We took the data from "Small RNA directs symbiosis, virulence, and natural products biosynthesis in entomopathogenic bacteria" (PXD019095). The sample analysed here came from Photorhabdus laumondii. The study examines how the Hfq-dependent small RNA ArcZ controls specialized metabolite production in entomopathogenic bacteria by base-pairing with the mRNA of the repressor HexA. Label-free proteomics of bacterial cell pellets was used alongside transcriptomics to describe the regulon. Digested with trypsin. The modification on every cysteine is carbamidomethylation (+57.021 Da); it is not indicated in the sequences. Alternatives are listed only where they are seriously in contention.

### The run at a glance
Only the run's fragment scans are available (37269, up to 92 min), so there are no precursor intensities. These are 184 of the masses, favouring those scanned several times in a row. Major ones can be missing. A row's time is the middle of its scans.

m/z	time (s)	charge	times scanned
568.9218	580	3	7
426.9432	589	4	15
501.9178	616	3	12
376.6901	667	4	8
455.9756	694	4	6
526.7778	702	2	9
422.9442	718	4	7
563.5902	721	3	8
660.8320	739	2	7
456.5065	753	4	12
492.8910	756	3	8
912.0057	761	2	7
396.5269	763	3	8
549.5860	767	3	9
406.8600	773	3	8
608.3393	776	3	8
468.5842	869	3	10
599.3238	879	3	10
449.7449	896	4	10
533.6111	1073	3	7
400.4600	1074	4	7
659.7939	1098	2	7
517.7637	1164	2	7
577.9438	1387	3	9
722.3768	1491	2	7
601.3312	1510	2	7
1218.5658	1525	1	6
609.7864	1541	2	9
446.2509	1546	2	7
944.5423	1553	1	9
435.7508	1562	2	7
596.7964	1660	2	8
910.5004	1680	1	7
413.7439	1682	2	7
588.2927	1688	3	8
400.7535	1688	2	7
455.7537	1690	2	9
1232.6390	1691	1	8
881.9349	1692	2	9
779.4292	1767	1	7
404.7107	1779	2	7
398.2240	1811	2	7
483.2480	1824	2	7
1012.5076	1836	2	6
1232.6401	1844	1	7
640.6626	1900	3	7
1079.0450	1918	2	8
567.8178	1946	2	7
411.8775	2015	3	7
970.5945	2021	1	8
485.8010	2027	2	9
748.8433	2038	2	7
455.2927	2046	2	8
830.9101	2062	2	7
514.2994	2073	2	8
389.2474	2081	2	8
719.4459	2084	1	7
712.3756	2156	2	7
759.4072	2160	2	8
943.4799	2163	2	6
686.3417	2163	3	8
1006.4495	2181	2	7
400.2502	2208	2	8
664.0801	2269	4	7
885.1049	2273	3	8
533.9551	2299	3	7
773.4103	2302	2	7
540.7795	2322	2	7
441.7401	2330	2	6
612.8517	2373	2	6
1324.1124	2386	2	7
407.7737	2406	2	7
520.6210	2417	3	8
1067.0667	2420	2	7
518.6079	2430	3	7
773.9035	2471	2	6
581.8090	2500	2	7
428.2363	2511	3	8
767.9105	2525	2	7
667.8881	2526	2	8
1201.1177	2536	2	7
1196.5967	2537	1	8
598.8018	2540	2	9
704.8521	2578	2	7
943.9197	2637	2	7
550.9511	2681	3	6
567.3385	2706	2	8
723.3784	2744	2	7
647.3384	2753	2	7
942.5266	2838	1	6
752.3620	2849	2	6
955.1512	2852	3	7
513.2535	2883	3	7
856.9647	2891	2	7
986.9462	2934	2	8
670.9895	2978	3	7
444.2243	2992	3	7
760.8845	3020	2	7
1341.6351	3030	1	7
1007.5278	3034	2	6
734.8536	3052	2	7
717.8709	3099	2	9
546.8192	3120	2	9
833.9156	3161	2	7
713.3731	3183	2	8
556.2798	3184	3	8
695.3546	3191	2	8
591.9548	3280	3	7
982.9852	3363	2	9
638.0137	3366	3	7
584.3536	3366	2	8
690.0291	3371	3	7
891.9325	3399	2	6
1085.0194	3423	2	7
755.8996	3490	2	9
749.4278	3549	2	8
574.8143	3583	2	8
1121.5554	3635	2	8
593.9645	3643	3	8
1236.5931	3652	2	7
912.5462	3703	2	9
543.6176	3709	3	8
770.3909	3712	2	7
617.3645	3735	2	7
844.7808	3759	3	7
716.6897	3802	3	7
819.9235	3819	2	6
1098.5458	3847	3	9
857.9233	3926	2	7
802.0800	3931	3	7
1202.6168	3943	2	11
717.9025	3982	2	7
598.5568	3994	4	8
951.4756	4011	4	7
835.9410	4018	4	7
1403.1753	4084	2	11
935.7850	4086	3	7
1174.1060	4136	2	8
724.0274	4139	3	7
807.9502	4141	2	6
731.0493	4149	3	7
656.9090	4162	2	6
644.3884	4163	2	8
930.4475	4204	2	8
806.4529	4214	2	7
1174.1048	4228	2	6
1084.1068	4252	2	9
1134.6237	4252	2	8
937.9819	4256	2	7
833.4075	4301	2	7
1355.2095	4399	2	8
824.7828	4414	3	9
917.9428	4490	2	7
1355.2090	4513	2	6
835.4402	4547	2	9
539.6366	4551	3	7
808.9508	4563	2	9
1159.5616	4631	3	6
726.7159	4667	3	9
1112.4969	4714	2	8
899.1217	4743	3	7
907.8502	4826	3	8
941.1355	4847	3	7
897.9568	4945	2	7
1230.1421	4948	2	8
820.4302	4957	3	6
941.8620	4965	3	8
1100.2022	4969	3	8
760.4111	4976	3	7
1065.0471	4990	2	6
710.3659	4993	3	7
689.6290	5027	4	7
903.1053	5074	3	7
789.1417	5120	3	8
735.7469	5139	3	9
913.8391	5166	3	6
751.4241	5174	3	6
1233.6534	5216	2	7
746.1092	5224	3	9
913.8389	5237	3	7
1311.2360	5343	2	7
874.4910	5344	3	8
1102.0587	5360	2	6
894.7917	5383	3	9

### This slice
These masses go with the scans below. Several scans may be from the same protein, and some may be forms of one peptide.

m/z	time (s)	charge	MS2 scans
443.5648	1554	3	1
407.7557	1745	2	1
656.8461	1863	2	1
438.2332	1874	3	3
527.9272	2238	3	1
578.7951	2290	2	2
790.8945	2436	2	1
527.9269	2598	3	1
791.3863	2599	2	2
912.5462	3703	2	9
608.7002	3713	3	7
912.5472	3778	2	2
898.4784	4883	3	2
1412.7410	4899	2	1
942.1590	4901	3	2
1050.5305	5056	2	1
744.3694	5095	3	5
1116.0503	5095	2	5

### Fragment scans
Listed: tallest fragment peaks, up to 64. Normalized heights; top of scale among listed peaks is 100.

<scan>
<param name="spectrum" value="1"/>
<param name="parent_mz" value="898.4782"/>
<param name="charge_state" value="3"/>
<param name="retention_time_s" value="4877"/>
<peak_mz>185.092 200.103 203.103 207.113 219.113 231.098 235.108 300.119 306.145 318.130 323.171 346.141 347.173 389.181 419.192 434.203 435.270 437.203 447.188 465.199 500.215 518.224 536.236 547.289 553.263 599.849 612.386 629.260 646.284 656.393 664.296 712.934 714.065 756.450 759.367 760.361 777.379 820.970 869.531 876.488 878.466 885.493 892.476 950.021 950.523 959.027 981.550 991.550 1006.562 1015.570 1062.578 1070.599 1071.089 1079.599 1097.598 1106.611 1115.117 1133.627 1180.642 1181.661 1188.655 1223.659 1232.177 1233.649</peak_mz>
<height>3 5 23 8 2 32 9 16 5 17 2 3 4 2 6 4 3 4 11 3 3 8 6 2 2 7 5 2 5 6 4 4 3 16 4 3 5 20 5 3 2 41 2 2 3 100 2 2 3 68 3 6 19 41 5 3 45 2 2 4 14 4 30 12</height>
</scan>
Sequences that fit:
- TESFAQLFEESLLSIETRPGAIVR (prob. 99%)
From: 30S ribosomal protein S1 (rpsA, A0A6L9JGS6)
Fragment matches: 959.027 [y17^2], 1015.570 [y18^2], 1115.117 [y20^2], 1079.599 [y19^2], 885.493 [y16^2], 231.098 [b2], 1232.177 [y22^2], 203.103 [a2], 820.970 [y15^2], 1071.089 [y19-NH3^2], 318.130 [b3], 300.119 [b3-H2O], 756.450 [y14^2], 1188.655 [y21^2], 447.188 [b4-H2O], 235.108 [int(SF)], 518.224 [b5-H2O], 207.113 [int(SF-CO)], 599.849 [y11^2], 656.393 [y12^2], 1070.599 [y19-H2O^2], 536.236 [b5], 646.284 [b6-H2O], 306.145 [int(SFA)], 869.531 [y8], 612.386 [y6], 200.103 [int(AQ)], 777.379 [b7], 434.203 [int(SFAQ)], 664.296 [b6], 712.934 [y13^2], 437.203 [a4], 759.367 [b7-H2O], 1223.659 [y22-NH3^2], 347.173 [int(FAQ)], 1181.661 [y11-NH3], 950.523 [y17-H2O^2 13C], 435.270 [y8^2], 1106.611 [y20-NH3^2], 1006.562 [y18-H2O^2], 465.199 [b4], 876.488 [y16-H2O^2], 760.361 [b7-H2O 13C], 892.476 [parent-H2O^3], 981.550 [y9-NH3], 219.113 [int(FA)], 950.021 [y17-H2O^2]
Probably mixed in: AIADSDAFSIAGGGDTLAAIDLFGIADK (3+), giving 878.466 [y8], 991.550 [y9], 1062.578 [y10], 1133.627 [y11]

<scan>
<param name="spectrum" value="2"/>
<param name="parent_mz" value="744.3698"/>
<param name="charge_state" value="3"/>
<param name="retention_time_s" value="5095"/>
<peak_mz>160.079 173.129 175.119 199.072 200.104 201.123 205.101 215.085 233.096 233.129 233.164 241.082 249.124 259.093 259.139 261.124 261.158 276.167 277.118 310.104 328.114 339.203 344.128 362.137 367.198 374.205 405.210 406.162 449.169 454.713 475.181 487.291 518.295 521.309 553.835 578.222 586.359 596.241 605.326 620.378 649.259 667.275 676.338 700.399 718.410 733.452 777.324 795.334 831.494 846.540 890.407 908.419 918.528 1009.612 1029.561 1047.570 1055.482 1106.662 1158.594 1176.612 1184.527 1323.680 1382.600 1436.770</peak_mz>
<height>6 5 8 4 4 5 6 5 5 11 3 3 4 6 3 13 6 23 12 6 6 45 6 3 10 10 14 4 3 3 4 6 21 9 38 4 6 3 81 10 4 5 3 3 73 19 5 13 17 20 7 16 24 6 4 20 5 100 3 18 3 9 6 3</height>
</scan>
Sequences that fit:
- MTESFAQLFEESLLSIETR (prob. 99%)
From: 30S ribosomal protein S1 (rpsA, A0A6L9JGS6)
Fragment matches: 605.326 [y5], 718.410 [y6], 918.528 [y8], 276.167 [y2], 518.295 [y4], 1047.570 [y9], 1176.612 [y10], 831.494 [y7], 908.419 [b8], 405.210 [y3], 795.334 [b7], 277.118 [int(FE)], 1323.680 [y11], 175.119 [y1], 890.407 [b8-H2O], 261.158 [int(LF)], 259.093 [int(EE)], 1382.600 [b12-H2O], 205.101 [a2], 344.128 [b3-H2O], 1055.482 [b9], 233.096 [b2], 201.123 [int(SL)], 173.129 [int(SL-CO)], 777.324 [b7-H2O], 667.275 [b6], 215.085 [b2-H2O], 249.124 [int(FE-CO)], 406.162 [int(FEE)], 200.104 [int(AQ)], 578.222 [b5-H2O], 649.259 [b6-H2O], 1029.561 [y9-H2O], 596.241 [b5], 241.082 [int(EE-H2O)], 449.169 [b4], 233.164 [int(LF-CO)], 259.139 [y2-NH3], 1158.594 [y10-H2O], 362.137 [b3], 700.399 [y6-H2O], 1184.527 [b10], 1436.770 [y12]

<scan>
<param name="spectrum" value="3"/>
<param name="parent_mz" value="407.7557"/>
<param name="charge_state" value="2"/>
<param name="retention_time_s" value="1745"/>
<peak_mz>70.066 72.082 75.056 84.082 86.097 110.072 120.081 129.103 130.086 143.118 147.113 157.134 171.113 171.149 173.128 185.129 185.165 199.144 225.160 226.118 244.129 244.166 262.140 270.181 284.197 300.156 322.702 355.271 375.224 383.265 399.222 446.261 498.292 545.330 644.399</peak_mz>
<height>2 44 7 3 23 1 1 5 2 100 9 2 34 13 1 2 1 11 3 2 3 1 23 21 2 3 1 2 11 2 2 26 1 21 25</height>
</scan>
Sequences that fit:
- GIVVAIDK (prob. 99%)
From: 30S ribosomal protein S1 (rpsA, A0A6L9JGS6)
Fragment matches: 143.118 [a2], 72.082 [V immonium], 171.113 [b2], 446.261 [y4], 644.399 [y6], 262.140 [y2], 86.097 [L/I immonium], 270.181 [b3], 545.330 [y5], 171.149 [int(VV-CO)], 375.224 [y3], 199.144 [int(VV)], 147.113 [y1], 129.103 [y1-H2O], 244.129 [y2-H2O], 84.082 [K-NH3 immonium], 300.156 [int(AID)], 130.086 [y1-NH3], 157.134 [int(AI-CO)], 185.129 [int(AI)], 383.265 [int(IVVA)], 284.197 [int(VAI)], 399.222 [int(VAID)], 322.702 [y6^2]

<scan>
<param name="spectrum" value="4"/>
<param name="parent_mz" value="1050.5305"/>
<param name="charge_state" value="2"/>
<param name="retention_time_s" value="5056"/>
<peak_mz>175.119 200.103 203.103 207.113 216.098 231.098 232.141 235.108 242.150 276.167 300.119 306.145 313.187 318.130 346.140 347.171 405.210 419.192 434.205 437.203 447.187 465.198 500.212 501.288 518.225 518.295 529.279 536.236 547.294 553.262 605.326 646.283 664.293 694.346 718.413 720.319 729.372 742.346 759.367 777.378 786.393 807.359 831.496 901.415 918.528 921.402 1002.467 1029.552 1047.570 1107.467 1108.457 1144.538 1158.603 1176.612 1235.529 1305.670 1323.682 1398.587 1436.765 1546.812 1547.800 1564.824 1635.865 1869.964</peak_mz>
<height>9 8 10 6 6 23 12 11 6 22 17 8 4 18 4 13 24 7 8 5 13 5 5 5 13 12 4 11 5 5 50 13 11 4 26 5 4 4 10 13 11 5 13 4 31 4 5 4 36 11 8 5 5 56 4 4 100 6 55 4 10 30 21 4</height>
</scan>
Relative to scan 2, this peptide measures about 131.04 Da lighter. Shared peaks include scan 2's y5, y6, y7, y8, y9, y10, y11 and y12. Shifted by that mass: that scan's b3 to 231.098 (b2 here), b4 to 318.130 (b3 here), b5 to 465.198 (b4 here), b6 to 536.236 (b5 here), b7 to 664.293 (b6 here).
Sequences that fit:
- TESFAQLFEESLLSIETR (prob. 99%)
From: 30S ribosomal protein S1 (rpsA, A0A6L9JGS6)
Fragment matches: 1323.682 [y11], 1176.612 [y10], 1436.765 [y12], 605.326 [y5], 1047.570 [y9], 918.528 [y8], 1564.824 [y13], 718.413 [y6], 405.210 [y3], 231.098 [b2], 276.167 [y2], 1635.865 [y14], 318.130 [b3], 300.119 [b3-H2O], 777.378 [b7], 831.496 [y7], 518.225 [b5-H2O], 646.283 [b6-H2O], 447.187 [b4-H2O], 347.171 [int(FAQ)], 518.295 [y4], 536.236 [b5], 235.108 [int(SF)], 664.293 [b6], 759.367 [b7-H2O], 203.103 [a2], 1547.800 [y13-NH3], 175.119 [y1], 434.205 [int(SFAQ)], 306.145 [int(SFA)], 200.103 [int(AQ)], 207.113 [int(SF-CO)], 242.150 [int(QL)], 437.203 [a4], 1158.603 [y10-H2O], 465.198 [b4], 313.187 [int(AQL)], 1546.812 [y13-H2O], 1305.670 [y11-H2O], 1029.552 [y9-H2O], 1869.964 [y16]

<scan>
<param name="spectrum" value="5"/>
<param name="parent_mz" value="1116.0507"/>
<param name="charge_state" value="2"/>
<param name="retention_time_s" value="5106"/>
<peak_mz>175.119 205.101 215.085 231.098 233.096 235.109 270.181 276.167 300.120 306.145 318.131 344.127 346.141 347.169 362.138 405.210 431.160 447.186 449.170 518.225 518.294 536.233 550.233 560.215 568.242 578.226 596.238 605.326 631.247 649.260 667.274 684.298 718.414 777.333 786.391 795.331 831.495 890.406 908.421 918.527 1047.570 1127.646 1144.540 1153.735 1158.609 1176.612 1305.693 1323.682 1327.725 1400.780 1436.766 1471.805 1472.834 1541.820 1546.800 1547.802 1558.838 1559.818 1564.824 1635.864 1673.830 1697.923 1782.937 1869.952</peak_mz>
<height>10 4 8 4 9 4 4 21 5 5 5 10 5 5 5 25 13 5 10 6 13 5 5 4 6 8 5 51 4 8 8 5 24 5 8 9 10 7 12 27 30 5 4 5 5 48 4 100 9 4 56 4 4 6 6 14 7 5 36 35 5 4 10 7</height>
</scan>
The same neutral mass as scan 2, in a different charge state and at about the same time. Recurring here: scan 2's y5, y6, y7, y8, y9, y10, y11 and y12.
Sequences that fit:
- MTESFAQLFEESLLSIETR (prob. 99%)
From: 30S ribosomal protein S1 (rpsA, A0A6L9JGS6)
Fragment matches: 1323.682 [y11], 1436.766 [y12], 605.326 [y5], 1176.612 [y10], 1564.824 [y13], 1635.864 [y14], 1047.570 [y9], 918.527 [y8], 405.210 [y3], 718.414 [y6], 276.167 [y2], 1547.802 [y13-NH3], 518.294 [y4], 431.160 [b4-H2O], 908.421 [b8], 449.170 [b4], 175.119 [y1], 1782.937 [y15], 831.495 [y7], 344.127 [b3-H2O], 233.096 [b2], 795.331 [b7], 215.085 [b2-H2O], 667.274 [b6], 578.226 [b5-H2O], 649.260 [b6-H2O], 890.406 [b8-H2O], 1869.952 [y16], 568.242 [a5], 1546.800 [y13-H2O], 318.131 [int(TES)], 362.138 [b3], 596.238 [b5], 347.169 [int(FAQ)], 306.145 [int(SFA)], 300.120 [int(TES-H2O)], 1158.609 [y10-H2O], 231.098 [int(TE)], 205.101 [a2], 235.109 [int(SF)]

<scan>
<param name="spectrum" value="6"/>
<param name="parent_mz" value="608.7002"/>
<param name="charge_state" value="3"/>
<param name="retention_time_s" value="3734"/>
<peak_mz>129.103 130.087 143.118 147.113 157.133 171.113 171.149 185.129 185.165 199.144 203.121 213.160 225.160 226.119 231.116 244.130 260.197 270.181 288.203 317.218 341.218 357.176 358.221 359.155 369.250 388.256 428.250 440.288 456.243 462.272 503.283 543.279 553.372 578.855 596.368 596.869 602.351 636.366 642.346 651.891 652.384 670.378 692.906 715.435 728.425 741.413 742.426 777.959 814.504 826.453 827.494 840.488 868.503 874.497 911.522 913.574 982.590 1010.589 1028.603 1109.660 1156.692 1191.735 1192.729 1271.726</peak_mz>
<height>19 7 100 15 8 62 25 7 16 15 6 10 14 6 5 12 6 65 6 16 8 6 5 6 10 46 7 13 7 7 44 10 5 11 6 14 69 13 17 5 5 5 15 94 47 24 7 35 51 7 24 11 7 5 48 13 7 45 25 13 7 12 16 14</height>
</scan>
Against scan 3, this peptide measures about 1009.58 Da heavier. The peaks in common include that scan's b2, b3 and y1. Shifted by that mass, divided by the ion's charge: scan 3's y2 to 1271.726 (y12 here), y6^2 to 827.494 (y16^2 here).
Sequences that fit:
- GIVVAIDKDVVLVDAGLK (prob. 99%)
From: 30S ribosomal protein S1 (rpsA, A0A6L9JGS6)
Fragment matches: 143.118 [a2], 715.435 [y7], 602.351 [y6], 270.181 [b3], 171.113 [b2], 814.504 [y8], 911.522 [b9], 728.425 [y14^2], 388.256 [y4], 1010.589 [b10], 503.283 [y5], 777.959 [y15^2], 171.149 [int(VV-CO)], 1028.603 [y10], 827.494 [y16^2], 129.103 [y1-H2O], 317.218 [y3], 185.165 [int(IV-CO)], 692.906 [y13^2], 199.144 [int(VV)], 147.113 [y1], 1271.726 [y12], 1109.660 [b11], 913.574 [y9], 440.288 [b5], 636.366 [y12^2], 244.130 [int(DK)], 578.855 [y11^2], 213.160 [int(IV)], 369.250 [b4], 157.133 [int(AI-CO)], 130.087 [y1-NH3], 428.250 [int(AIDK)], 982.590 [a10], 1156.692 [y11], 185.129 [int(AI)], 357.176 [int(DAGL)], 260.197 [y2], 359.155 [int(DKD)], 553.372 [b6], 358.221 [y7^2]

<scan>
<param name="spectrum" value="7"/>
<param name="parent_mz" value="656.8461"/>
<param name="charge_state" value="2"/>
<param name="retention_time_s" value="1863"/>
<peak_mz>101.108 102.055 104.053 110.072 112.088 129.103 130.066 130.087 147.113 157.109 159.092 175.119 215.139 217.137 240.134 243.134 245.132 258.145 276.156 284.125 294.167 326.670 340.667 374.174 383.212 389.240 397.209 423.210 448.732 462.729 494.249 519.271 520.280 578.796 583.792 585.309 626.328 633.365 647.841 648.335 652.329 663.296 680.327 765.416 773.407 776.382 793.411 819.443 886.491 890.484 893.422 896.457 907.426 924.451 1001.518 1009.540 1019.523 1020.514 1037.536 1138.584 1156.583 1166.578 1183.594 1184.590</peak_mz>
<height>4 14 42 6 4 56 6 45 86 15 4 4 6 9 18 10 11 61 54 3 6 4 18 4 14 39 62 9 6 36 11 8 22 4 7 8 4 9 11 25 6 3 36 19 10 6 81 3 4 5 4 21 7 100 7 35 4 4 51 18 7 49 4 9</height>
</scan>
Sequences that fit:
- RHEAWLMLEK (prob. 99%)
From: 30S ribosomal protein S1 (rpsA, A0A6L9JGS6)
Fragment matches: 924.451 [b7], 147.113 [y1], 793.411 [b6], 397.209 [b6^2], 258.145 [y2-H2O], 129.103 [y1-H2O], 276.156 [y2], 1037.536 [b8], 1166.578 [b9], 130.087 [y1-NH3], 104.053 [M immonium], 389.240 [y3], 462.729 [b7^2], 680.327 [b5], 1009.540 [a8], 648.335 [parent-NH3^2], 520.280 [y4], 896.457 [a7], 765.416 [a6], 1138.584 [a9], 340.667 [b5^2], 102.055 [E immonium], 245.132 [int(LM)], 494.249 [b4], 647.841 [parent-H2O^2], 243.134 [int(LE)], 423.210 [b3], 217.137 [int(LM-CO)], 633.365 [y5], 519.271 [b8^2], 907.426 [b7-NH3], 1156.583 [y9], 583.792 [b9^2], 1001.518 [y8-H2O], 294.167 [b2], 652.329 [a5], 215.139 [int(LE-CO)], 110.072 [H immonium], 776.382 [b6-NH3], 890.484 [y7], 159.092 [W immonium], 374.174 [int(MLE)], 1020.514 [b8-NH3], 1019.523 [y8], 101.108 [K immonium], 578.796 [y9^2], 112.088 [R-NH3 immonium], 663.296 [b5-NH3], 819.443 [y6]

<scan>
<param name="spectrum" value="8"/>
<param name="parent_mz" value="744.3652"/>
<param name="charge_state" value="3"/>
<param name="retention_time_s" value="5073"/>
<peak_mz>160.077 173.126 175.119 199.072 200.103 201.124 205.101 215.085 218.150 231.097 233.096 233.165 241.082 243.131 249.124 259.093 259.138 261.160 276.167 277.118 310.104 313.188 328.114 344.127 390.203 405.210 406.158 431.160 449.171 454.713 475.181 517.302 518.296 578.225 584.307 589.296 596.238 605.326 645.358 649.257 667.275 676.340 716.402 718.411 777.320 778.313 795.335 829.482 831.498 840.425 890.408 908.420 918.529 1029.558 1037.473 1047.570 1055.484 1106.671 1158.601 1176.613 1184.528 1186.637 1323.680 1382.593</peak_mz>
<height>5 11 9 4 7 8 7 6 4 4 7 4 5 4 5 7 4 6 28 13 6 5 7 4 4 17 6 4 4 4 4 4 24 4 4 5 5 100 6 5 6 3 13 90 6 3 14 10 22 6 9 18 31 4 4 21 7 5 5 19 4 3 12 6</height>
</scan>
The same neutral mass as scan 5, in a different charge state. Recurring here: scan 5's y4, y5, y6, y7, y8, y9, y10 and y11.
Sequences that fit:
- MTESFAQLFEESLLSIETR (prob. 90%)
From: 30S ribosomal protein S1 (rpsA, A0A6L9JGS6)
Fragment matches: 605.326 [y5], 718.411 [y6], 918.529 [y8], 276.167 [y2], 518.296 [y4], 831.498 [y7], 1047.570 [y9], 1176.613 [y10], 908.420 [b8], 405.210 [y3], 795.335 [b7], 277.118 [int(FE)], 1323.680 [y11], 173.126 [int(SL-CO)], 175.119 [y1], 890.408 [b8-H2O], 201.124 [int(SL)], 233.096 [b2], 259.093 [int(EE)], 1055.484 [b9], 205.101 [a2], 200.103 [int(AQ)], 261.160 [int(LF)], 215.085 [b2-H2O], 1382.593 [b12-H2O], 406.158 [int(FEE)], 667.275 [b6], 777.320 [b7-H2O], 249.124 [int(FE-CO)], 313.188 [int(AQL)], 241.082 [int(EE-H2O)], 1158.601 [y10-H2O], 596.238 [b5], 1184.528 [b10], 1029.558 [y9-H2O], 231.097 [int(TE)], 344.127 [b3-H2O], 578.225 [b5-H2O], 233.165 [int(LF-CO)], 1037.473 [b9-H2O], 431.160 [b4-H2O], 449.171 [b4], 243.131 [int(IE)], 259.138 [y2-NH3], 390.203 [int(LFE)], 778.313 [b7-NH3]

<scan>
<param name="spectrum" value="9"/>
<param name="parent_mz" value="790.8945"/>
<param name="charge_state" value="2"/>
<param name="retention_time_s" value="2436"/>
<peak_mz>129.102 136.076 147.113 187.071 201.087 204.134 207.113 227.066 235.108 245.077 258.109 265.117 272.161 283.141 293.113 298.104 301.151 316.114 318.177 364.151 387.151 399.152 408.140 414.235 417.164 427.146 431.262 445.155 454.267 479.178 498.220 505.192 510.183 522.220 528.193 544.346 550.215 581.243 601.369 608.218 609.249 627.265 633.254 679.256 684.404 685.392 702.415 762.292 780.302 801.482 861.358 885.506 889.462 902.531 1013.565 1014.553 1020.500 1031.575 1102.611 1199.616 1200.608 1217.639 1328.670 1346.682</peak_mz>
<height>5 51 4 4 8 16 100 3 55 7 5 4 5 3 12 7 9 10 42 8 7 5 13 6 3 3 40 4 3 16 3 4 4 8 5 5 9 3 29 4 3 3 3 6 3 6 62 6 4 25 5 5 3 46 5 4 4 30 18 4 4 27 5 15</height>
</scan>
Sequences that fit:
- AYEDAETVTGIINGK (prob. 99%)
From: 30S ribosomal protein S1 (rpsA, A0A6L9JGS6)
Fragment matches: 207.113 [a2], 702.415 [y7], 235.108 [b2], 136.076 [Y immonium], 902.531 [y9], 318.177 [y3], 431.262 [y4], 1031.575 [y10], 601.369 [y6], 1217.639 [y12], 801.482 [y8], 1102.611 [y11], 479.178 [b4], 204.134 [y2], 1346.682 [y13], 408.140 [int(YED)], 293.113 [int(YE)], 316.114 [int(EDA)], 550.215 [b5], 301.151 [y3-NH3], 364.151 [b3], 522.220 [a5], 201.087 [int(AE)], 298.104 [int(EDA-H2O)], 245.077 [int(ED)], 762.292 [b7-H2O], 414.235 [y4-NH3], 685.392 [y7-NH3], 679.256 [b6], 272.161 [int(TGI)], 1013.565 [y10-H2O], 544.346 [y5], 129.102 [y1-H2O], 861.358 [b8-H2O], 1328.670 [y13-H2O], 885.506 [y9-NH3], 1014.553 [y10-NH3], 780.302 [b7], 187.071 [int(DA)], 1200.608 [y12-NH3], 265.117 [int(YE-CO)], 147.113 [y1], 445.155 [int(EDAE)], 417.164 [int(DAET)], 227.066 [int(ED-H2O)], 684.404 [y7-H2O]

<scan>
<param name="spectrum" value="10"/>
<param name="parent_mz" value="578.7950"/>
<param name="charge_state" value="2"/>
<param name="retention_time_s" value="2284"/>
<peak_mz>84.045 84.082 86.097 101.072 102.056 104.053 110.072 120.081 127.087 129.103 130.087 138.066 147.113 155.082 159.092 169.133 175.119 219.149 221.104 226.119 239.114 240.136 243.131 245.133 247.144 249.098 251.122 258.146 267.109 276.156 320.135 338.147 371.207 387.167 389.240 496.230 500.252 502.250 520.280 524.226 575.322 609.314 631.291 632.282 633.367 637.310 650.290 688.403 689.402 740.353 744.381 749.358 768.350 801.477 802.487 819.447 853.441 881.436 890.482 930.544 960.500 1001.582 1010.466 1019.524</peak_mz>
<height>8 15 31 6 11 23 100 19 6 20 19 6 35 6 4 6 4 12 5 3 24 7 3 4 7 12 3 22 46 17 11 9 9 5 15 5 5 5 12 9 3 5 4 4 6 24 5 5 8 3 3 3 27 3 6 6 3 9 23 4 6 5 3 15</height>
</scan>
Compared with scan 7, the neutral mass is about 156.10 Da lighter. Recurring here: that scan's y1, y2, y3, y4, y5, y6, y7 and y8. Moved by the same mass: that scan's b3 to 267.109 (b2 here), b4 to 338.147 (b3 here), b5 to 524.226 (b4 here), b6 to 637.310 (b5 here), b7 to 768.350 (b6 here).
Sequences that fit:
- HEAWLMLEK (prob. 99%)
From: 30S ribosomal protein S1 (rpsA, A0A6L9JGS6)
Fragment matches: 110.072 [H immonium], 267.109 [b2], 147.113 [y1], 86.097 [L/I immonium], 768.350 [b6], 239.114 [a2], 637.310 [b5], 890.482 [y7], 104.053 [M immonium], 258.146 [y2-H2O], 129.103 [y1-H2O], 130.087 [y1-NH3], 276.156 [y2], 84.082 [K-NH3 immonium], 1019.524 [y8], 389.240 [y3], 249.098 [b2-H2O], 520.280 [y4], 102.056 [E immonium], 320.135 [b3-H2O], 524.226 [b4], 338.147 [b3], 371.207 [int(AWL)], 881.436 [b7], 84.045 [E-H2O immonium], 819.447 [y6], 633.367 [y5], 500.252 [int(EAWL)], 387.167 [int(EAW)], 502.250 [int(AWLM)], 609.314 [a5], 496.230 [a4], 159.092 [W immonium], 245.133 [int(LM)], 740.353 [a6], 243.131 [int(LE)], 853.441 [a7]
Probably mixed in: GPAQILLTGER (2+), giving 155.082 [b2], 175.119 [y1], 226.119 [b3], 575.322 [y5], 688.403 [y6], 801.477 [y7]

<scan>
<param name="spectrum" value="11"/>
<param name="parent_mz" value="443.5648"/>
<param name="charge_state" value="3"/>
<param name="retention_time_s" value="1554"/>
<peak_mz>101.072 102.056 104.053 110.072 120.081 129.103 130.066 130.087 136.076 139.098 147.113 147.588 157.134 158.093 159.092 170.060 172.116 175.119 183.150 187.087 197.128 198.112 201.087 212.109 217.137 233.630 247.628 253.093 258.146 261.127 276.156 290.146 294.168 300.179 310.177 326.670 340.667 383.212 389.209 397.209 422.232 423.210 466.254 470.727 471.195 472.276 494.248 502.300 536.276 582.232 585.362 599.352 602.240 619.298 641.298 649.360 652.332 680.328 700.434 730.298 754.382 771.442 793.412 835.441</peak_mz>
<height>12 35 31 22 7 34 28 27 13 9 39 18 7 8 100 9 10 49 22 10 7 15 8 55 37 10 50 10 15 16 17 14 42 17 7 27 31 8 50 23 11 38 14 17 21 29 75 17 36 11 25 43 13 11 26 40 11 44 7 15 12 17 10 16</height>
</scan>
Relative to scan 7, this peptide measures about 15.99 Da heavier. The peaks in common include that scan's b3, b4, b5, b5^2, b6, b6^2, y1 and y2. Moved by the same mass, divided by the ion's charge: that scan's b7^2 to 470.727, y4 to 536.276, y5 to 649.360, y6 to 835.441.
Sequences that fit:
- RHEAWLM[Oxidation]LEK (prob. 99%)
From: 30S ribosomal protein S1 (rpsA, A0A6L9JGS6)
Fragment matches: 159.092 [W immonium], 494.248 [b4], 212.109 [b3^2], 247.628 [b4^2], 680.328 [b5], 294.168 [b2], 649.360 [y5], 147.113 [y1], 423.210 [b3], 536.276 [y4], 102.056 [E immonium], 129.103 [y1-H2O], 340.667 [b5^2], 104.053 [M immonium], 472.276 [y4-CH4SO], 130.087 [y1-NH3], 585.362 [y5-CH4SO], 397.209 [b6^2], 110.072 [H immonium], 147.588 [b2^2], 470.727 [b7^2], 276.156 [y2], 771.442 [y6-CH4SO], 261.127 [int(LM[Oxidation])], 835.441 [y6], 258.146 [y2-H2O], 466.254 [a4], 422.232 [parent-CH4SO^3], 652.332 [a5], 793.412 [b6], 201.087 [int(EA)]
Probably mixed in: AFHDMQPIVDR (3+), giving 175.119 [y1], 290.146 [y2], 389.209 [y3], 471.195 [b4], 502.300 [y4], 599.352 [y5], 602.240 [b5], 730.298 [b6]

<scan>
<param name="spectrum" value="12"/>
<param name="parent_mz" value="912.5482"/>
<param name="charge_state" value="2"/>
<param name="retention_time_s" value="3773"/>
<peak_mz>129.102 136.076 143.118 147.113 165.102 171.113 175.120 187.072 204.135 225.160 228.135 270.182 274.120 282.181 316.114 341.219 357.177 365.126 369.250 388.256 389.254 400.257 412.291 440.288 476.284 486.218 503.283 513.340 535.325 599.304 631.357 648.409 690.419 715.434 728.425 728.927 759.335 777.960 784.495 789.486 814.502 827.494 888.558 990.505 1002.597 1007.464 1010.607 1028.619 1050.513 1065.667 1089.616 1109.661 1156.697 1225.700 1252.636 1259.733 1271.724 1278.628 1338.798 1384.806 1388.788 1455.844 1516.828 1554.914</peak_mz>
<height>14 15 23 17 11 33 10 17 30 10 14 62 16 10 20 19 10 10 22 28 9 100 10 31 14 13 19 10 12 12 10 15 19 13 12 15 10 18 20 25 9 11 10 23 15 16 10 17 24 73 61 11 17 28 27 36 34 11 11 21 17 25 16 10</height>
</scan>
Same neutral mass as scan 6, in a different charge state. Recurring here: that scan's y5, y7, y8, y11, y12, y14^2, y15^2 and y16^2.
Sequences that fit:
- GIVVAIDKDVVLVDAGLK (prob. 99%)
From: 30S ribosomal protein S1 (rpsA, A0A6L9JGS6)
Fragment matches: 270.182 [b3], 1271.724 [y12], 171.113 [b2], 440.288 [b5], 388.256 [y4], 1455.844 [y14], 143.118 [a2], 369.250 [b4], 1384.806 [y13], 503.283 [y5], 777.960 [y15^2], 1156.697 [y11], 147.113 [y1], 728.927 [y14^2 13C], 129.102 [y1-H2O], 715.434 [y7], 728.425 [y14^2], 1109.661 [b11], 827.494 [y16^2], 412.291 [a5], 1554.914 [y15], 814.502 [y8], 389.254 [y4 13C]
Probably mixed in: AVGEELCPALGLTIPVGK (2+), giving 204.135 [y2], 228.135 [b3], 357.177 [b4], 400.257 [y4], 486.218 [b5], 513.340 [y5], 599.304 [b6], 759.335 [b7], 784.495 [y8], 1065.667 [y11], 1225.700 [y12], 1338.798 [y13]

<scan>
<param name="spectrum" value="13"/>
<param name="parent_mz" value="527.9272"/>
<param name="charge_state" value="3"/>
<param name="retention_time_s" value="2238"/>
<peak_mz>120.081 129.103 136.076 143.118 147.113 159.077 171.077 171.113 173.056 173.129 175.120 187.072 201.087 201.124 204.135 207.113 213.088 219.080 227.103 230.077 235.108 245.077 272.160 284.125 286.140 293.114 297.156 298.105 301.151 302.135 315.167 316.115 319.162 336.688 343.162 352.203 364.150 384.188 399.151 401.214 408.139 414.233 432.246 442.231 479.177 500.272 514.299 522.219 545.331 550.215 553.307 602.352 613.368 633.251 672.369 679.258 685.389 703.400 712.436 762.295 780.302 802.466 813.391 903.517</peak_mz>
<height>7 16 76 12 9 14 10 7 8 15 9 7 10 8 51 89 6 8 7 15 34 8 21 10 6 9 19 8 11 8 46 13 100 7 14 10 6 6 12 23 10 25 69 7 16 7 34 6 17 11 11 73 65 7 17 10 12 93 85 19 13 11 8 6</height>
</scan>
Relative to scan 9, the neutral mass is about 0.99 Da heavier. The peaks in common include scan 9's b2, b3, b4, b5, b6, b7, y1 and y2. Shifted by that mass: that scan's y3 to 319.162, y4 to 432.246, y5 to 545.331, y6 to 602.352, y7 to 703.400.
Sequences that fit:
- AYEDAETVTGIIN[Deamidated]GK (prob. 99%)
From: 30S ribosomal protein S1 (rpsA, A0A6L9JGS6)
Fragment matches: 319.162 [y3], 703.400 [y7], 207.113 [a2], 136.076 [Y immonium], 602.352 [y6], 432.246 [y4], 204.135 [y2], 235.108 [b2], 414.233 [y4-H2O], 272.160 [int(TGI)], 762.295 [b7-H2O], 545.331 [y5], 129.103 [y1-H2O], 479.177 [b4], 173.129 [int(TV-CO)], 159.077 [int(TG)], 316.115 [int(EDA)], 780.302 [b7], 685.389 [y7-H2O], 143.118 [int(GI-CO)], 301.151 [y3-H2O], 550.215 [b5], 802.466 [y8], 679.258 [b6], 201.087 [int(AE)], 408.139 [int(YED)], 352.203 [y7^2], 147.113 [y1], 293.114 [int(YE)], 201.124 [int(TV)], 245.077 [int(ED)], 302.135 [y3-NH3], 173.056 [int(N[Deamidated]G)], 298.105 [int(EDA-H2O)], 187.072 [int(DA)], 171.113 [int(GI)], 364.150 [b3], 903.517 [y9], 522.219 [a5], 286.140 [int(IN[Deamidated]G)]

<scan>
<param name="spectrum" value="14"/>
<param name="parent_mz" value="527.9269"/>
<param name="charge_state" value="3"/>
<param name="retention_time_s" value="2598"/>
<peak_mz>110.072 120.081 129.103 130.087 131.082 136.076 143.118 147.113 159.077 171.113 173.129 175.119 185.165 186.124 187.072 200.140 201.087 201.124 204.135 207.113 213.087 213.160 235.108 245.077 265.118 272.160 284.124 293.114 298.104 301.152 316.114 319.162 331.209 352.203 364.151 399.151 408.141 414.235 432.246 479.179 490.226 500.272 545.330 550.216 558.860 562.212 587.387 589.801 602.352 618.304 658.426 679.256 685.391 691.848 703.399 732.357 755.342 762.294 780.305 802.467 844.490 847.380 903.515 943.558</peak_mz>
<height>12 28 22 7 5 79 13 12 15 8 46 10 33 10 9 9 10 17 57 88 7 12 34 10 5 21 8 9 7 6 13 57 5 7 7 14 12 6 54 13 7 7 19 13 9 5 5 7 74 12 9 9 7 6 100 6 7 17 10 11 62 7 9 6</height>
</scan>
Same precursor as scan 13, but 6 min later. Recurring here: scan 13's y3, y4, y5, y6, y7, y7^2, y8 and y9.
Sequences that fit:
- AYEDAETVTGIIN[Deamidated]GK (prob. 99%)
From: 30S ribosomal protein S1 (rpsA, A0A6L9JGS6)
Fragment matches: 703.399 [y7], 207.113 [a2], 136.076 [Y immonium], 602.352 [y6], 204.135 [y2], 319.162 [y3], 432.246 [y4], 173.129 [int(TV-CO)], 235.108 [b2], 129.103 [y1-H2O], 272.160 [int(TGI)], 545.330 [y5], 762.294 [b7-H2O], 201.124 [int(TV)], 159.077 [int(TG)], 316.114 [int(EDA)], 550.216 [b5], 479.179 [b4], 143.118 [int(GI-CO)], 147.113 [y1], 408.141 [int(YED)], 802.467 [y8], 201.087 [int(AE)], 245.077 [int(ED)], 780.305 [b7], 186.124 [y2-H2O], 293.114 [int(YE)], 679.256 [b6], 187.072 [int(DA)], 903.515 [y9], 171.113 [int(GI)], 364.151 [b3], 298.104 [int(EDA-H2O)], 352.203 [y7^2], 685.391 [y7-H2O], 130.087 [y1-NH3], 301.152 [y3-H2O], 414.235 [y4-H2O], 265.118 [int(YE-CO)], 131.082 [int(TG-CO)]

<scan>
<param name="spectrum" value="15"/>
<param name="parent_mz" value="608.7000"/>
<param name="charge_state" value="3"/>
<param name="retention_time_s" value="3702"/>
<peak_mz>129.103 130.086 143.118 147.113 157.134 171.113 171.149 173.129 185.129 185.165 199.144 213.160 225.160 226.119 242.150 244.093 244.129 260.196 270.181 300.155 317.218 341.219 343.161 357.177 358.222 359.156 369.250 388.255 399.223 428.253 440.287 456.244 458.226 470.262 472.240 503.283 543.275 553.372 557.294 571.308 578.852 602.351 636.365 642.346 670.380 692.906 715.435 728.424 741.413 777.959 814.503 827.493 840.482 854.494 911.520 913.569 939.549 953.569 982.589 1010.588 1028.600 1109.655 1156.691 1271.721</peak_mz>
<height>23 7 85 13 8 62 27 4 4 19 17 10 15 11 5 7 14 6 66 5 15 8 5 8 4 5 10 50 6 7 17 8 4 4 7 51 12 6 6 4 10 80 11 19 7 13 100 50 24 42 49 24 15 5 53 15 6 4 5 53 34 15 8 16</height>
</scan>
Same precursor as scan 6. Shared peaks include scan 6's y11, y11^2, y12, y12^2, y13^2, y14^2, y15^2 and y16^2.
Sequences that fit:
- GIVVAIDKDVVLVDAGLK (prob. 99%)
From: 30S ribosomal protein S1 (rpsA, A0A6L9JGS6)
Fragment matches: 715.435 [y7], 143.118 [a2], 602.351 [y6], 270.181 [b3], 171.113 [b2], 1010.588 [b10], 911.520 [b9], 503.283 [y5], 728.424 [y14^2], 388.255 [y4], 814.503 [y8], 777.959 [y15^2], 1028.600 [y10], 171.149 [int(VV-CO)], 827.493 [y16^2], 129.103 [y1-H2O], 185.165 [int(IV-CO)], 199.144 [int(VV)], 440.287 [b5], 1271.721 [y12], 913.569 [y9], 1109.655 [b11], 317.218 [y3], 244.129 [int(DK)], 692.906 [y13^2], 147.113 [y1], 636.365 [y12^2], 578.852 [y11^2], 213.160 [int(IV)], 369.250 [b4], 157.134 [int(AI-CO)], 357.177 [int(DAGL)], 1156.691 [y11], 472.240 [int(IDKD)], 428.253 [int(AIDK)], 130.086 [y1-NH3], 244.093 [int(DAG)], 553.372 [b6], 260.196 [y2], 399.223 [int(VAID)], 343.161 [int(VDAG)], 300.155 [int(AID)], 359.156 [int(DKD)], 982.589 [a10], 242.150 [int(AGL)], 458.226 [int(DKDV)], 185.129 [int(AI)], 358.222 [y7^2]

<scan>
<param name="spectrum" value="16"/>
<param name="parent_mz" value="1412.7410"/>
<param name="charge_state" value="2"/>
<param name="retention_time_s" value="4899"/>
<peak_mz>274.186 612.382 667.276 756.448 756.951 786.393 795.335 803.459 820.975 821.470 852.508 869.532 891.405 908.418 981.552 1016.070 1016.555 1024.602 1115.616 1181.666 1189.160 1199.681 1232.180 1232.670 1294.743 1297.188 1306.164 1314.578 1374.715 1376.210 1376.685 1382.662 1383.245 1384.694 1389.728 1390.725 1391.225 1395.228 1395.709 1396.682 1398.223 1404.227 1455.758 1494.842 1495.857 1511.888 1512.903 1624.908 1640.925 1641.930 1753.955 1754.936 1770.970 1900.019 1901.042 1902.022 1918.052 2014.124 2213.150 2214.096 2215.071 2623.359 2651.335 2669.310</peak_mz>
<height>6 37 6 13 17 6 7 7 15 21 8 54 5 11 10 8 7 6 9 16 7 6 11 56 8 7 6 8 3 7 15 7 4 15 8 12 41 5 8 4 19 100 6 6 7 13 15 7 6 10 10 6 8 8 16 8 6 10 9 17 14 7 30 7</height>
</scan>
Against scan 1, this peptide measures about 131.05 Da heavier. Shared peaks include that scan's y6, y8, y14^2, y15^2 and y22^2. Moved by the same mass: that scan's b5 to 667.276 (b6 here), b6 to 795.335 (b7 here), b7 to 908.418 (b8 here).
Sequences that fit:
- MTESFAQLFEESLLSIETRPGAIVR (prob. 90%)
From: 30S ribosomal protein S1 (rpsA, A0A6L9JGS6)
Fragment matches: 1404.227 [parent-NH3^2], 869.532 [y8], 612.382 [y6], 821.470 [y15^2 13C], 756.951 [y14^2 13C], 1181.666 [y11-NH3], 1901.042 [y17-NH3 13C], 1512.903 [y14 13C], 820.975 [y15^2], 756.448 [y14^2], 1511.888 [y14], 1232.180 [y22^2], 908.418 [b8], 981.552 [y9-NH3], 1641.930 [y15 13C], 852.508 [y8-NH3], 1294.743 [y12-NH3], 1902.022 [y17-NH3 13C2], 1900.019 [y17-NH3], 795.335 [b7], 1640.925 [y15], 274.186 [y2], 667.276 [b6]

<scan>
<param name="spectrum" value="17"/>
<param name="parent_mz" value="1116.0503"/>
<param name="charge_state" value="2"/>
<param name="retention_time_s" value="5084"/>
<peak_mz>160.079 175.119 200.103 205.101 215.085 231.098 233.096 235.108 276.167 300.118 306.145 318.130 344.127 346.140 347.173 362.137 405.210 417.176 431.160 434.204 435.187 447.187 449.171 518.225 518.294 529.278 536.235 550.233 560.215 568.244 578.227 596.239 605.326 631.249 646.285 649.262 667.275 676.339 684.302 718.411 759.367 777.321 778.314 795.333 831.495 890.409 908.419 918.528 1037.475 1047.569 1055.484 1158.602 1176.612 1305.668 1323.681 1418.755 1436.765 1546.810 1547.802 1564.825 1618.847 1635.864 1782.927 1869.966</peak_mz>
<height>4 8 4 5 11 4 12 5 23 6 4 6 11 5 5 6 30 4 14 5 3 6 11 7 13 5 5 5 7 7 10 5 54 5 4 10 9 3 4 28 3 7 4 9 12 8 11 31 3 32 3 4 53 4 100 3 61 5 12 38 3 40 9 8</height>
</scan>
The same precursor as scan 5 and at about the same time. The peaks in common include that scan's y9, y10, y11, y12, y13, y14, y15 and y16.
Sequences that fit:
- MTESFAQLFEESLLSIETR (prob. 99%)
From: 30S ribosomal protein S1 (rpsA, A0A6L9JGS6)
Fragment matches: 1323.681 [y11], 1436.765 [y12], 605.326 [y5], 1176.612 [y10], 1635.864 [y14], 1564.825 [y13], 1047.569 [y9], 918.528 [y8], 405.210 [y3], 718.411 [y6], 276.167 [y2], 431.160 [b4-H2O], 518.294 [y4], 831.495 [y7], 1547.802 [y13-NH3], 233.096 [b2], 449.171 [b4], 908.419 [b8], 215.085 [b2-H2O], 344.127 [b3-H2O], 649.262 [b6-H2O], 578.227 [b5-H2O], 795.333 [b7], 1782.927 [y15], 667.275 [b6], 175.119 [y1], 890.409 [b8-H2O], 1869.966 [y16], 568.244 [a5], 777.321 [b7-H2O], 318.130 [int(TES)], 300.118 [int(TES-H2O)], 362.137 [b3], 1546.810 [y13-H2O], 434.204 [int(SFAQ)], 205.101 [a2], 235.108 [int(SF)], 347.173 [int(FAQ)], 596.239 [b5], 1158.602 [y10-H2O], 778.314 [b7-NH3], 1305.668 [y11-H2O], 306.145 [int(SFA)], 200.103 [int(AQ)], 231.098 [int(TE)], 1618.847 [y14-NH3], 1055.484 [b9], 1418.755 [y12-H2O], 1037.475 [b9-H2O], 435.187 [int(ESFA)]

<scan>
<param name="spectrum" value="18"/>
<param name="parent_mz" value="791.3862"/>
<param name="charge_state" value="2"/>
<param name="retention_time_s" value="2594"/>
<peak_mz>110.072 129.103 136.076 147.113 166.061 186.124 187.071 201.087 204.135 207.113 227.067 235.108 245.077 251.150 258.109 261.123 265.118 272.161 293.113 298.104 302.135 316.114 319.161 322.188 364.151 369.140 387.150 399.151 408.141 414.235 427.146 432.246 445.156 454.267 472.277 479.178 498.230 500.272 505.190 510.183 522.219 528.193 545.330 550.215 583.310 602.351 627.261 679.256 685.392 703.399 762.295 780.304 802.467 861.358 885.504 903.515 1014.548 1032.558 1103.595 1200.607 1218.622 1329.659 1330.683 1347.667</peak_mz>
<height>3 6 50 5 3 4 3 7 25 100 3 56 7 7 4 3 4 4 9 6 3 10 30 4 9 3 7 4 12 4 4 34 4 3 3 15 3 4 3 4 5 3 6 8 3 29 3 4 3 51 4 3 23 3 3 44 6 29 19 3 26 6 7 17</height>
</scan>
The same neutral mass as scan 14, in a different charge state and at about the same time. Shared peaks include scan 14's y2, y3, y4, y5, y6, y7, y8 and y9.
Sequences that fit:
- AYEDAETVTGIIN[Deamidated]GK (prob. 99%)
From: 30S ribosomal protein S1 (rpsA, A0A6L9JGS6)
Fragment matches: 207.113 [a2], 235.108 [b2], 703.399 [y7], 136.076 [Y immonium], 903.515 [y9], 432.246 [y4], 319.161 [y3], 1032.558 [y10], 602.351 [y6], 1218.622 [y12], 204.135 [y2], 802.467 [y8], 1103.595 [y11], 1347.667 [y13], 479.178 [b4], 408.141 [int(YED)], 316.114 [int(EDA)], 293.113 [int(YE)], 364.151 [b3], 550.215 [b5], 245.077 [int(ED)], 201.087 [int(AE)], 1330.683 [y13-H2O 13C], 298.104 [int(EDA-H2O)], 1014.548 [y10-H2O], 1329.659 [y13-H2O], 129.103 [y1-H2O], 545.330 [y5], 522.219 [a5], 147.113 [y1], 762.295 [b7-H2O], 445.156 [int(EDAE)], 272.161 [int(TGI)], 265.118 [int(YE-CO)], 186.124 [y2-H2O], 679.256 [b6], 414.235 [y4-H2O], 187.071 [int(DA)], 302.135 [y3-NH3], 1200.607 [y12-H2O], 780.304 [b7], 227.067 [int(ED-H2O)], 885.504 [y9-H2O], 685.392 [y7-H2O], 861.358 [b8-H2O]

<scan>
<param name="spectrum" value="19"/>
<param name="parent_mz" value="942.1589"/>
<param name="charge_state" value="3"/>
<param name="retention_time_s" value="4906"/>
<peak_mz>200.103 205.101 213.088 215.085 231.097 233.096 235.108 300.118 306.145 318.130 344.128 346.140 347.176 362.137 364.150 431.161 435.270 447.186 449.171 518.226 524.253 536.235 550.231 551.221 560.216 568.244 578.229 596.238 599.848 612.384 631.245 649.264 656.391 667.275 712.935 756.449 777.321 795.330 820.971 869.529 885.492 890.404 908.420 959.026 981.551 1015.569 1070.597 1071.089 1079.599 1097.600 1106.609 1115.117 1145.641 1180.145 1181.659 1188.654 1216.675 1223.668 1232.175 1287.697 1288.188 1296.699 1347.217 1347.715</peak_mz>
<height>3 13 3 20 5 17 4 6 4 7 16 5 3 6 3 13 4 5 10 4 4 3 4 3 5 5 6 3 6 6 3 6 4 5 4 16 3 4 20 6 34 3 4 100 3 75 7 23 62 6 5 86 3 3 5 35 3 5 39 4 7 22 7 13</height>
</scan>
The same neutral mass as scan 16, at another charge and at about the same time. The peaks in common include scan 16's b6, b7, b8, y6, y8, y14^2, y15^2 and y22^2.
Sequences that fit:
- MTESFAQLFEESLLSIETRPGAIVR (prob. 99%)
From: 30S ribosomal protein S1 (rpsA, A0A6L9JGS6)
Fragment matches: 959.026 [y17^2], 1115.117 [y20^2], 1015.569 [y18^2], 1079.599 [y19^2], 1232.175 [y22^2], 1188.654 [y21^2], 885.492 [y16^2], 1071.089 [y19-NH3^2], 1296.699 [y23^2], 820.971 [y15^2], 215.085 [b2-H2O], 233.096 [b2], 756.449 [y14^2], 344.128 [b3-H2O], 431.161 [b4-H2O], 205.101 [a2], 1347.715 [y24^2 13C], 449.171 [b4], 1347.217 [y24^2], 1070.597 [y19-H2O^2], 318.130 [int(TES)], 612.384 [y6], 869.529 [y8], 362.137 [b3], 578.229 [b5-H2O], 649.264 [b6-H2O], 300.118 [int(TES-H2O)], 599.848 [y11^2], 231.097 [int(TE)], 1181.659 [y11-NH3], 1106.609 [y20-NH3^2], 346.140 [int(ESF-H2O)], 568.244 [a5], 667.275 [b6], 712.935 [y13^2], 908.420 [b8], 656.391 [y12^2], 435.270 [y8^2], 795.330 [b7], 235.108 [int(SF)], 306.145 [int(SFA)], 777.321 [b7-H2O], 213.088 [int(TE-H2O)], 596.238 [b5], 1180.145 [y21-NH3^2], 981.551 [y9-NH3], 200.103 [int(AQ)], 364.150 [int(ESF)], 890.404 [b8-H2O], 347.176 [int(FAQ)]

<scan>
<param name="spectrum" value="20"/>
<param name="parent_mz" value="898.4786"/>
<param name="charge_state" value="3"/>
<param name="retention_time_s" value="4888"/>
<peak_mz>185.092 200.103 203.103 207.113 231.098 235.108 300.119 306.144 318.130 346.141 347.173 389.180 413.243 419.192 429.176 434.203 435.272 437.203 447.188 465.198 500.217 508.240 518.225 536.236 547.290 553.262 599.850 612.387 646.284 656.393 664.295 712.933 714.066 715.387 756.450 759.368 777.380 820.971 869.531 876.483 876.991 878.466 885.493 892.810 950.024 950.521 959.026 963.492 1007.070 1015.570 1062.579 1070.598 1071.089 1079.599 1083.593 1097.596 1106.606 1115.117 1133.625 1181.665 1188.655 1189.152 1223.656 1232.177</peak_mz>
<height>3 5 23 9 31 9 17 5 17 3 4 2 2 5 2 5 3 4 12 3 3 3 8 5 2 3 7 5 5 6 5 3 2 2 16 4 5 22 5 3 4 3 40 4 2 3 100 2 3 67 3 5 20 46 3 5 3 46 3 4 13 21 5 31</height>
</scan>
The same precursor as scan 1 and at about the same time. Recurring here: scan 1's y15^2, y16^2, y17^2, y18^2, y19^2, y20^2, y21^2 and y22^2.
Sequences that fit:
- TESFAQLFEESLLSIETRPGAIVR (prob. 99%)
From: 30S ribosomal protein S1 (rpsA, A0A6L9JGS6)
Fragment matches: 959.026 [y17^2], 1015.570 [y18^2], 1115.117 [y20^2], 1079.599 [y19^2], 885.493 [y16^2], 231.098 [b2], 1232.177 [y22^2], 203.103 [a2], 820.971 [y15^2], 1189.152 [y21^2 13C], 1071.089 [y19-NH3^2], 318.130 [b3], 300.119 [b3-H2O], 756.450 [y14^2], 1188.655 [y21^2], 447.188 [b4-H2O], 235.108 [int(SF)], 207.113 [int(SF-CO)], 518.225 [b5-H2O], 599.850 [y11^2], 656.393 [y12^2], 536.236 [b5], 646.284 [b6-H2O], 1070.598 [y19-H2O^2], 777.380 [b7], 434.203 [int(SFAQ)], 869.531 [y8], 306.144 [int(SFA)], 664.295 [b6], 200.103 [int(AQ)], 1223.656 [y22-NH3^2], 612.387 [y6], 347.173 [int(FAQ)], 1181.665 [y11-NH3], 759.368 [b7-H2O], 892.810 [parent-NH3^3], 876.991 [y16-H2O^2 13C], 437.203 [a4], 950.521 [y17-NH3^2], 712.933 [y13^2], 1106.606 [y20-NH3^2], 435.272 [y8^2], 876.483 [y16-H2O^2], 465.198 [b4], 508.240 [a5], 950.024 [y17-H2O^2]

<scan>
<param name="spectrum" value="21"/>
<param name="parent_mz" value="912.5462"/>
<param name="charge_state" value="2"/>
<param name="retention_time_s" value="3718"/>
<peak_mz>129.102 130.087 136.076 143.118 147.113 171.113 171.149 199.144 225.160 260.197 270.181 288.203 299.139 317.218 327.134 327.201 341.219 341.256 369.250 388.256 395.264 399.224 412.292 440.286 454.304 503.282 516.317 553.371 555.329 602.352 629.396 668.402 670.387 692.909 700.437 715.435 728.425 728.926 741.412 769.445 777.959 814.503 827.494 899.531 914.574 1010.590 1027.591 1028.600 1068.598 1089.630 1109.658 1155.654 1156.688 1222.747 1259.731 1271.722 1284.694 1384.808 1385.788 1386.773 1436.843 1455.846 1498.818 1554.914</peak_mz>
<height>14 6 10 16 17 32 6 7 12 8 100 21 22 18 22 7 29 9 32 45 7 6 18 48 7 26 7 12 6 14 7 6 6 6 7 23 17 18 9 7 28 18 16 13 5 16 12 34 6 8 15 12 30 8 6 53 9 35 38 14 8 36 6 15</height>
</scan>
The same neutral mass as scan 15, at another charge and at about the same time. The peaks in common include that scan's y8, y10, y11, y12, y13^2, y14^2, y15^2 and y16^2.
Sequences that fit:
- GIVVAIDKDVVLVDAGLK (prob. 99%)
From: 30S ribosomal protein S1 (rpsA, A0A6L9JGS6)
Fragment matches: 270.181 [b3], 1271.722 [y12], 440.286 [b5], 388.256 [y4], 1385.788 [y13 13C], 1455.846 [y14], 1384.808 [y13], 1028.600 [y10], 369.250 [b4], 171.113 [b2], 1156.688 [y11], 777.959 [y15^2], 503.282 [y5], 715.435 [y7], 317.218 [y3], 728.926 [y14^2 13C], 814.503 [y8], 412.292 [a5], 728.425 [y14^2], 147.113 [y1], 827.494 [y16^2], 1010.590 [b10], 143.118 [a2], 1554.914 [y15], 1109.658 [b11], 129.102 [y1-H2O], 602.352 [y6], 1386.773 [y13 13C2], 553.371 [b6], 341.256 [a4], 260.197 [y2], 1436.843 [b14], 1222.747 [b12], 769.445 [y15-NH3^2], 199.144 [int(VV)], 171.149 [int(VV-CO)], 555.329 [b11^2], 130.087 [y1-NH3], 692.909 [y13^2], 668.402 [b7], 399.224 [int(VAID)]

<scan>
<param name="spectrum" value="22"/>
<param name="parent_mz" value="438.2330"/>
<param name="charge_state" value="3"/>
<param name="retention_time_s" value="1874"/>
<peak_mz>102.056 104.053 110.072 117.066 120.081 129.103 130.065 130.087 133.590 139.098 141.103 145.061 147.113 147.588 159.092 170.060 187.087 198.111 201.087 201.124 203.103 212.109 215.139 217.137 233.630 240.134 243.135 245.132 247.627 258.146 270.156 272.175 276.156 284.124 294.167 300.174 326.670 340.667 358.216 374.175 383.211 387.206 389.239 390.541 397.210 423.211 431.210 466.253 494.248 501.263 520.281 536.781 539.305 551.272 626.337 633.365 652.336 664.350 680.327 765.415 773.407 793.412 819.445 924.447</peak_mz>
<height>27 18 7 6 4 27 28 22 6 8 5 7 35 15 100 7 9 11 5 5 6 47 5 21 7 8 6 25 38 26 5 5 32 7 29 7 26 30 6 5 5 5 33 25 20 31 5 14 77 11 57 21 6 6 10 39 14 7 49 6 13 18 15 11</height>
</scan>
Same neutral mass as scan 7, at another charge and at about the same time. Recurring here: scan 7's b6^2, b7, y1, y2, y3, y4, y5 and y6.
Sequences that fit:
- RHEAWLMLEK (prob. 99%)
From: 30S ribosomal protein S1 (rpsA, A0A6L9JGS6)
Fragment matches: 159.092 [W immonium], 494.248 [b4], 520.281 [y4], 680.327 [b5], 212.109 [b3^2], 633.365 [y5], 247.627 [b4^2], 147.113 [y1], 389.239 [y3], 276.156 [y2], 423.211 [b3], 340.667 [b5^2], 294.167 [b2], 102.056 [E immonium], 129.103 [y1-H2O], 258.146 [y2-H2O], 245.132 [int(LM)], 130.087 [y1-NH3], 217.137 [int(LM-CO)], 397.210 [b6^2], 104.053 [M immonium], 793.412 [b6], 147.588 [b2^2], 819.445 [y6], 652.336 [a5], 466.253 [a4], 924.447 [b7], 501.263 [y8-H2O^2], 300.174 [int(WL)], 110.072 [H immonium], 243.135 [int(LE)], 358.216 [int(LML)], 765.415 [a6], 203.103 [b3-H2O^2], 374.175 [int(MLE)], 201.087 [int(EA)], 272.175 [int(WL-CO)], 215.139 [int(LE-CO)], 431.210 [int(WLM)]

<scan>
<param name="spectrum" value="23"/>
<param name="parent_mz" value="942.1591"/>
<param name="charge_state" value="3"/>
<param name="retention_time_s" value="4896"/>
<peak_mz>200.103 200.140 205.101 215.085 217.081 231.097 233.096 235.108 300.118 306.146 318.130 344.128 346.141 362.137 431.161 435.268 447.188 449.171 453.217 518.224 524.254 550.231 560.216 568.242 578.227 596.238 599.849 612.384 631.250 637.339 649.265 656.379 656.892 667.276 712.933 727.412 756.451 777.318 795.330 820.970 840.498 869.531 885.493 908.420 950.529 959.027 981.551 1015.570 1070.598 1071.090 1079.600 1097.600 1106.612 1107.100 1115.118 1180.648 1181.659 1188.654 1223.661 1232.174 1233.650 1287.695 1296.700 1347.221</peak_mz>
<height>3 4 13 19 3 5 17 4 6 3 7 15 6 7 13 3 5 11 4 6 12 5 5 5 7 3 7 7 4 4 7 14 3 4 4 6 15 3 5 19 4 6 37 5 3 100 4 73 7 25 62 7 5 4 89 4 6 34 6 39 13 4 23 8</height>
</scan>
The same precursor as scan 19 and at about the same time. The peaks in common include that scan's y17^2, y18^2, y19^2, y20^2, y21^2, y22^2, y23^2 and y24^2.
Sequences that fit:
- MTESFAQLFEESLLSIETRPGAIVR (prob. 99%)
From: 30S ribosomal protein S1 (rpsA, A0A6L9JGS6)
Fragment matches: 959.027 [y17^2], 1115.118 [y20^2], 1015.570 [y18^2], 1079.600 [y19^2], 1232.174 [y22^2], 885.493 [y16^2], 1188.654 [y21^2], 1071.090 [y19-NH3^2], 1296.700 [y23^2], 820.970 [y15^2], 215.085 [b2-H2O], 233.096 [b2], 344.128 [b3-H2O], 756.451 [y14^2], 205.101 [a2], 431.161 [b4-H2O], 449.171 [b4], 1347.221 [y24^2], 318.130 [int(TES)], 578.227 [b5-H2O], 649.265 [b6-H2O], 1070.598 [y19-H2O^2], 599.849 [y11^2], 612.384 [y6], 362.137 [b3], 300.118 [int(TES-H2O)], 869.531 [y8], 1181.659 [y11-NH3], 1223.661 [y22-NH3^2], 568.242 [a5], 231.097 [int(TE)], 908.420 [b8], 795.330 [b7], 1106.612 [y20-NH3^2], 667.276 [b6], 1287.695 [y23-H2O^2], 712.933 [y13^2], 1107.100 [y20-NH3^2 13C], 235.108 [int(SF)], 981.551 [y9-NH3], 306.146 [int(SFA)], 596.238 [b5], 200.103 [int(AQ)], 435.268 [y8^2], 777.318 [b7-H2O], 217.081 [int(ES)]

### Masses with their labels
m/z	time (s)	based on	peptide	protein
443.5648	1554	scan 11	RHEAWLM[Oxidation]LEK	rpsA
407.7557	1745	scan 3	GIVVAIDK	rpsA
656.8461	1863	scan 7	RHEAWLMLEK	rpsA
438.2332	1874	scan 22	RHEAWLMLEK	rpsA
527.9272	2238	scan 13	AYEDAETVTGIIN[Deamidated]GK	rpsA
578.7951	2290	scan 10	HEAWLMLEK	rpsA
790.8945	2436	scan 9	AYEDAETVTGIINGK	rpsA
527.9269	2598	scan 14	AYEDAETVTGIIN[Deamidated]GK	rpsA
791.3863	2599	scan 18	AYEDAETVTGIIN[Deamidated]GK	rpsA
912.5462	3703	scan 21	GIVVAIDKDVVLVDAGLK	rpsA
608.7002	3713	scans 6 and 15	GIVVAIDKDVVLVDAGLK	rpsA
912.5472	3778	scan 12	GIVVAIDKDVVLVDAGLK	rpsA
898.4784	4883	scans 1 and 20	TESFAQLFEESLLSIETRPGAIVR	rpsA
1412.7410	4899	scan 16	MTESFAQLFEESLLSIETRPGAIVR	rpsA
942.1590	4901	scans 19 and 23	MTESFAQLFEESLLSIETRPGAIVR	rpsA
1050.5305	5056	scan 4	TESFAQLFEESLLSIETR	rpsA
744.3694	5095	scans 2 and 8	MTESFAQLFEESLLSIETR	rpsA
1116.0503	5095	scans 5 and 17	MTESFAQLFEESLLSIETR	rpsA

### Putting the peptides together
- Scans 1, 2, 3, 4, 5, 6, 7, 8, 9, 10, 11, 12, 13, 14, 15, 16, 17, 18, 19, 20, 21, 22 and 23: 9 peptides of 30S ribosomal protein S1 (rpsA, A0A6L9JGS6). These scans cover residues 1-43 and 91-115 of its 557 residues.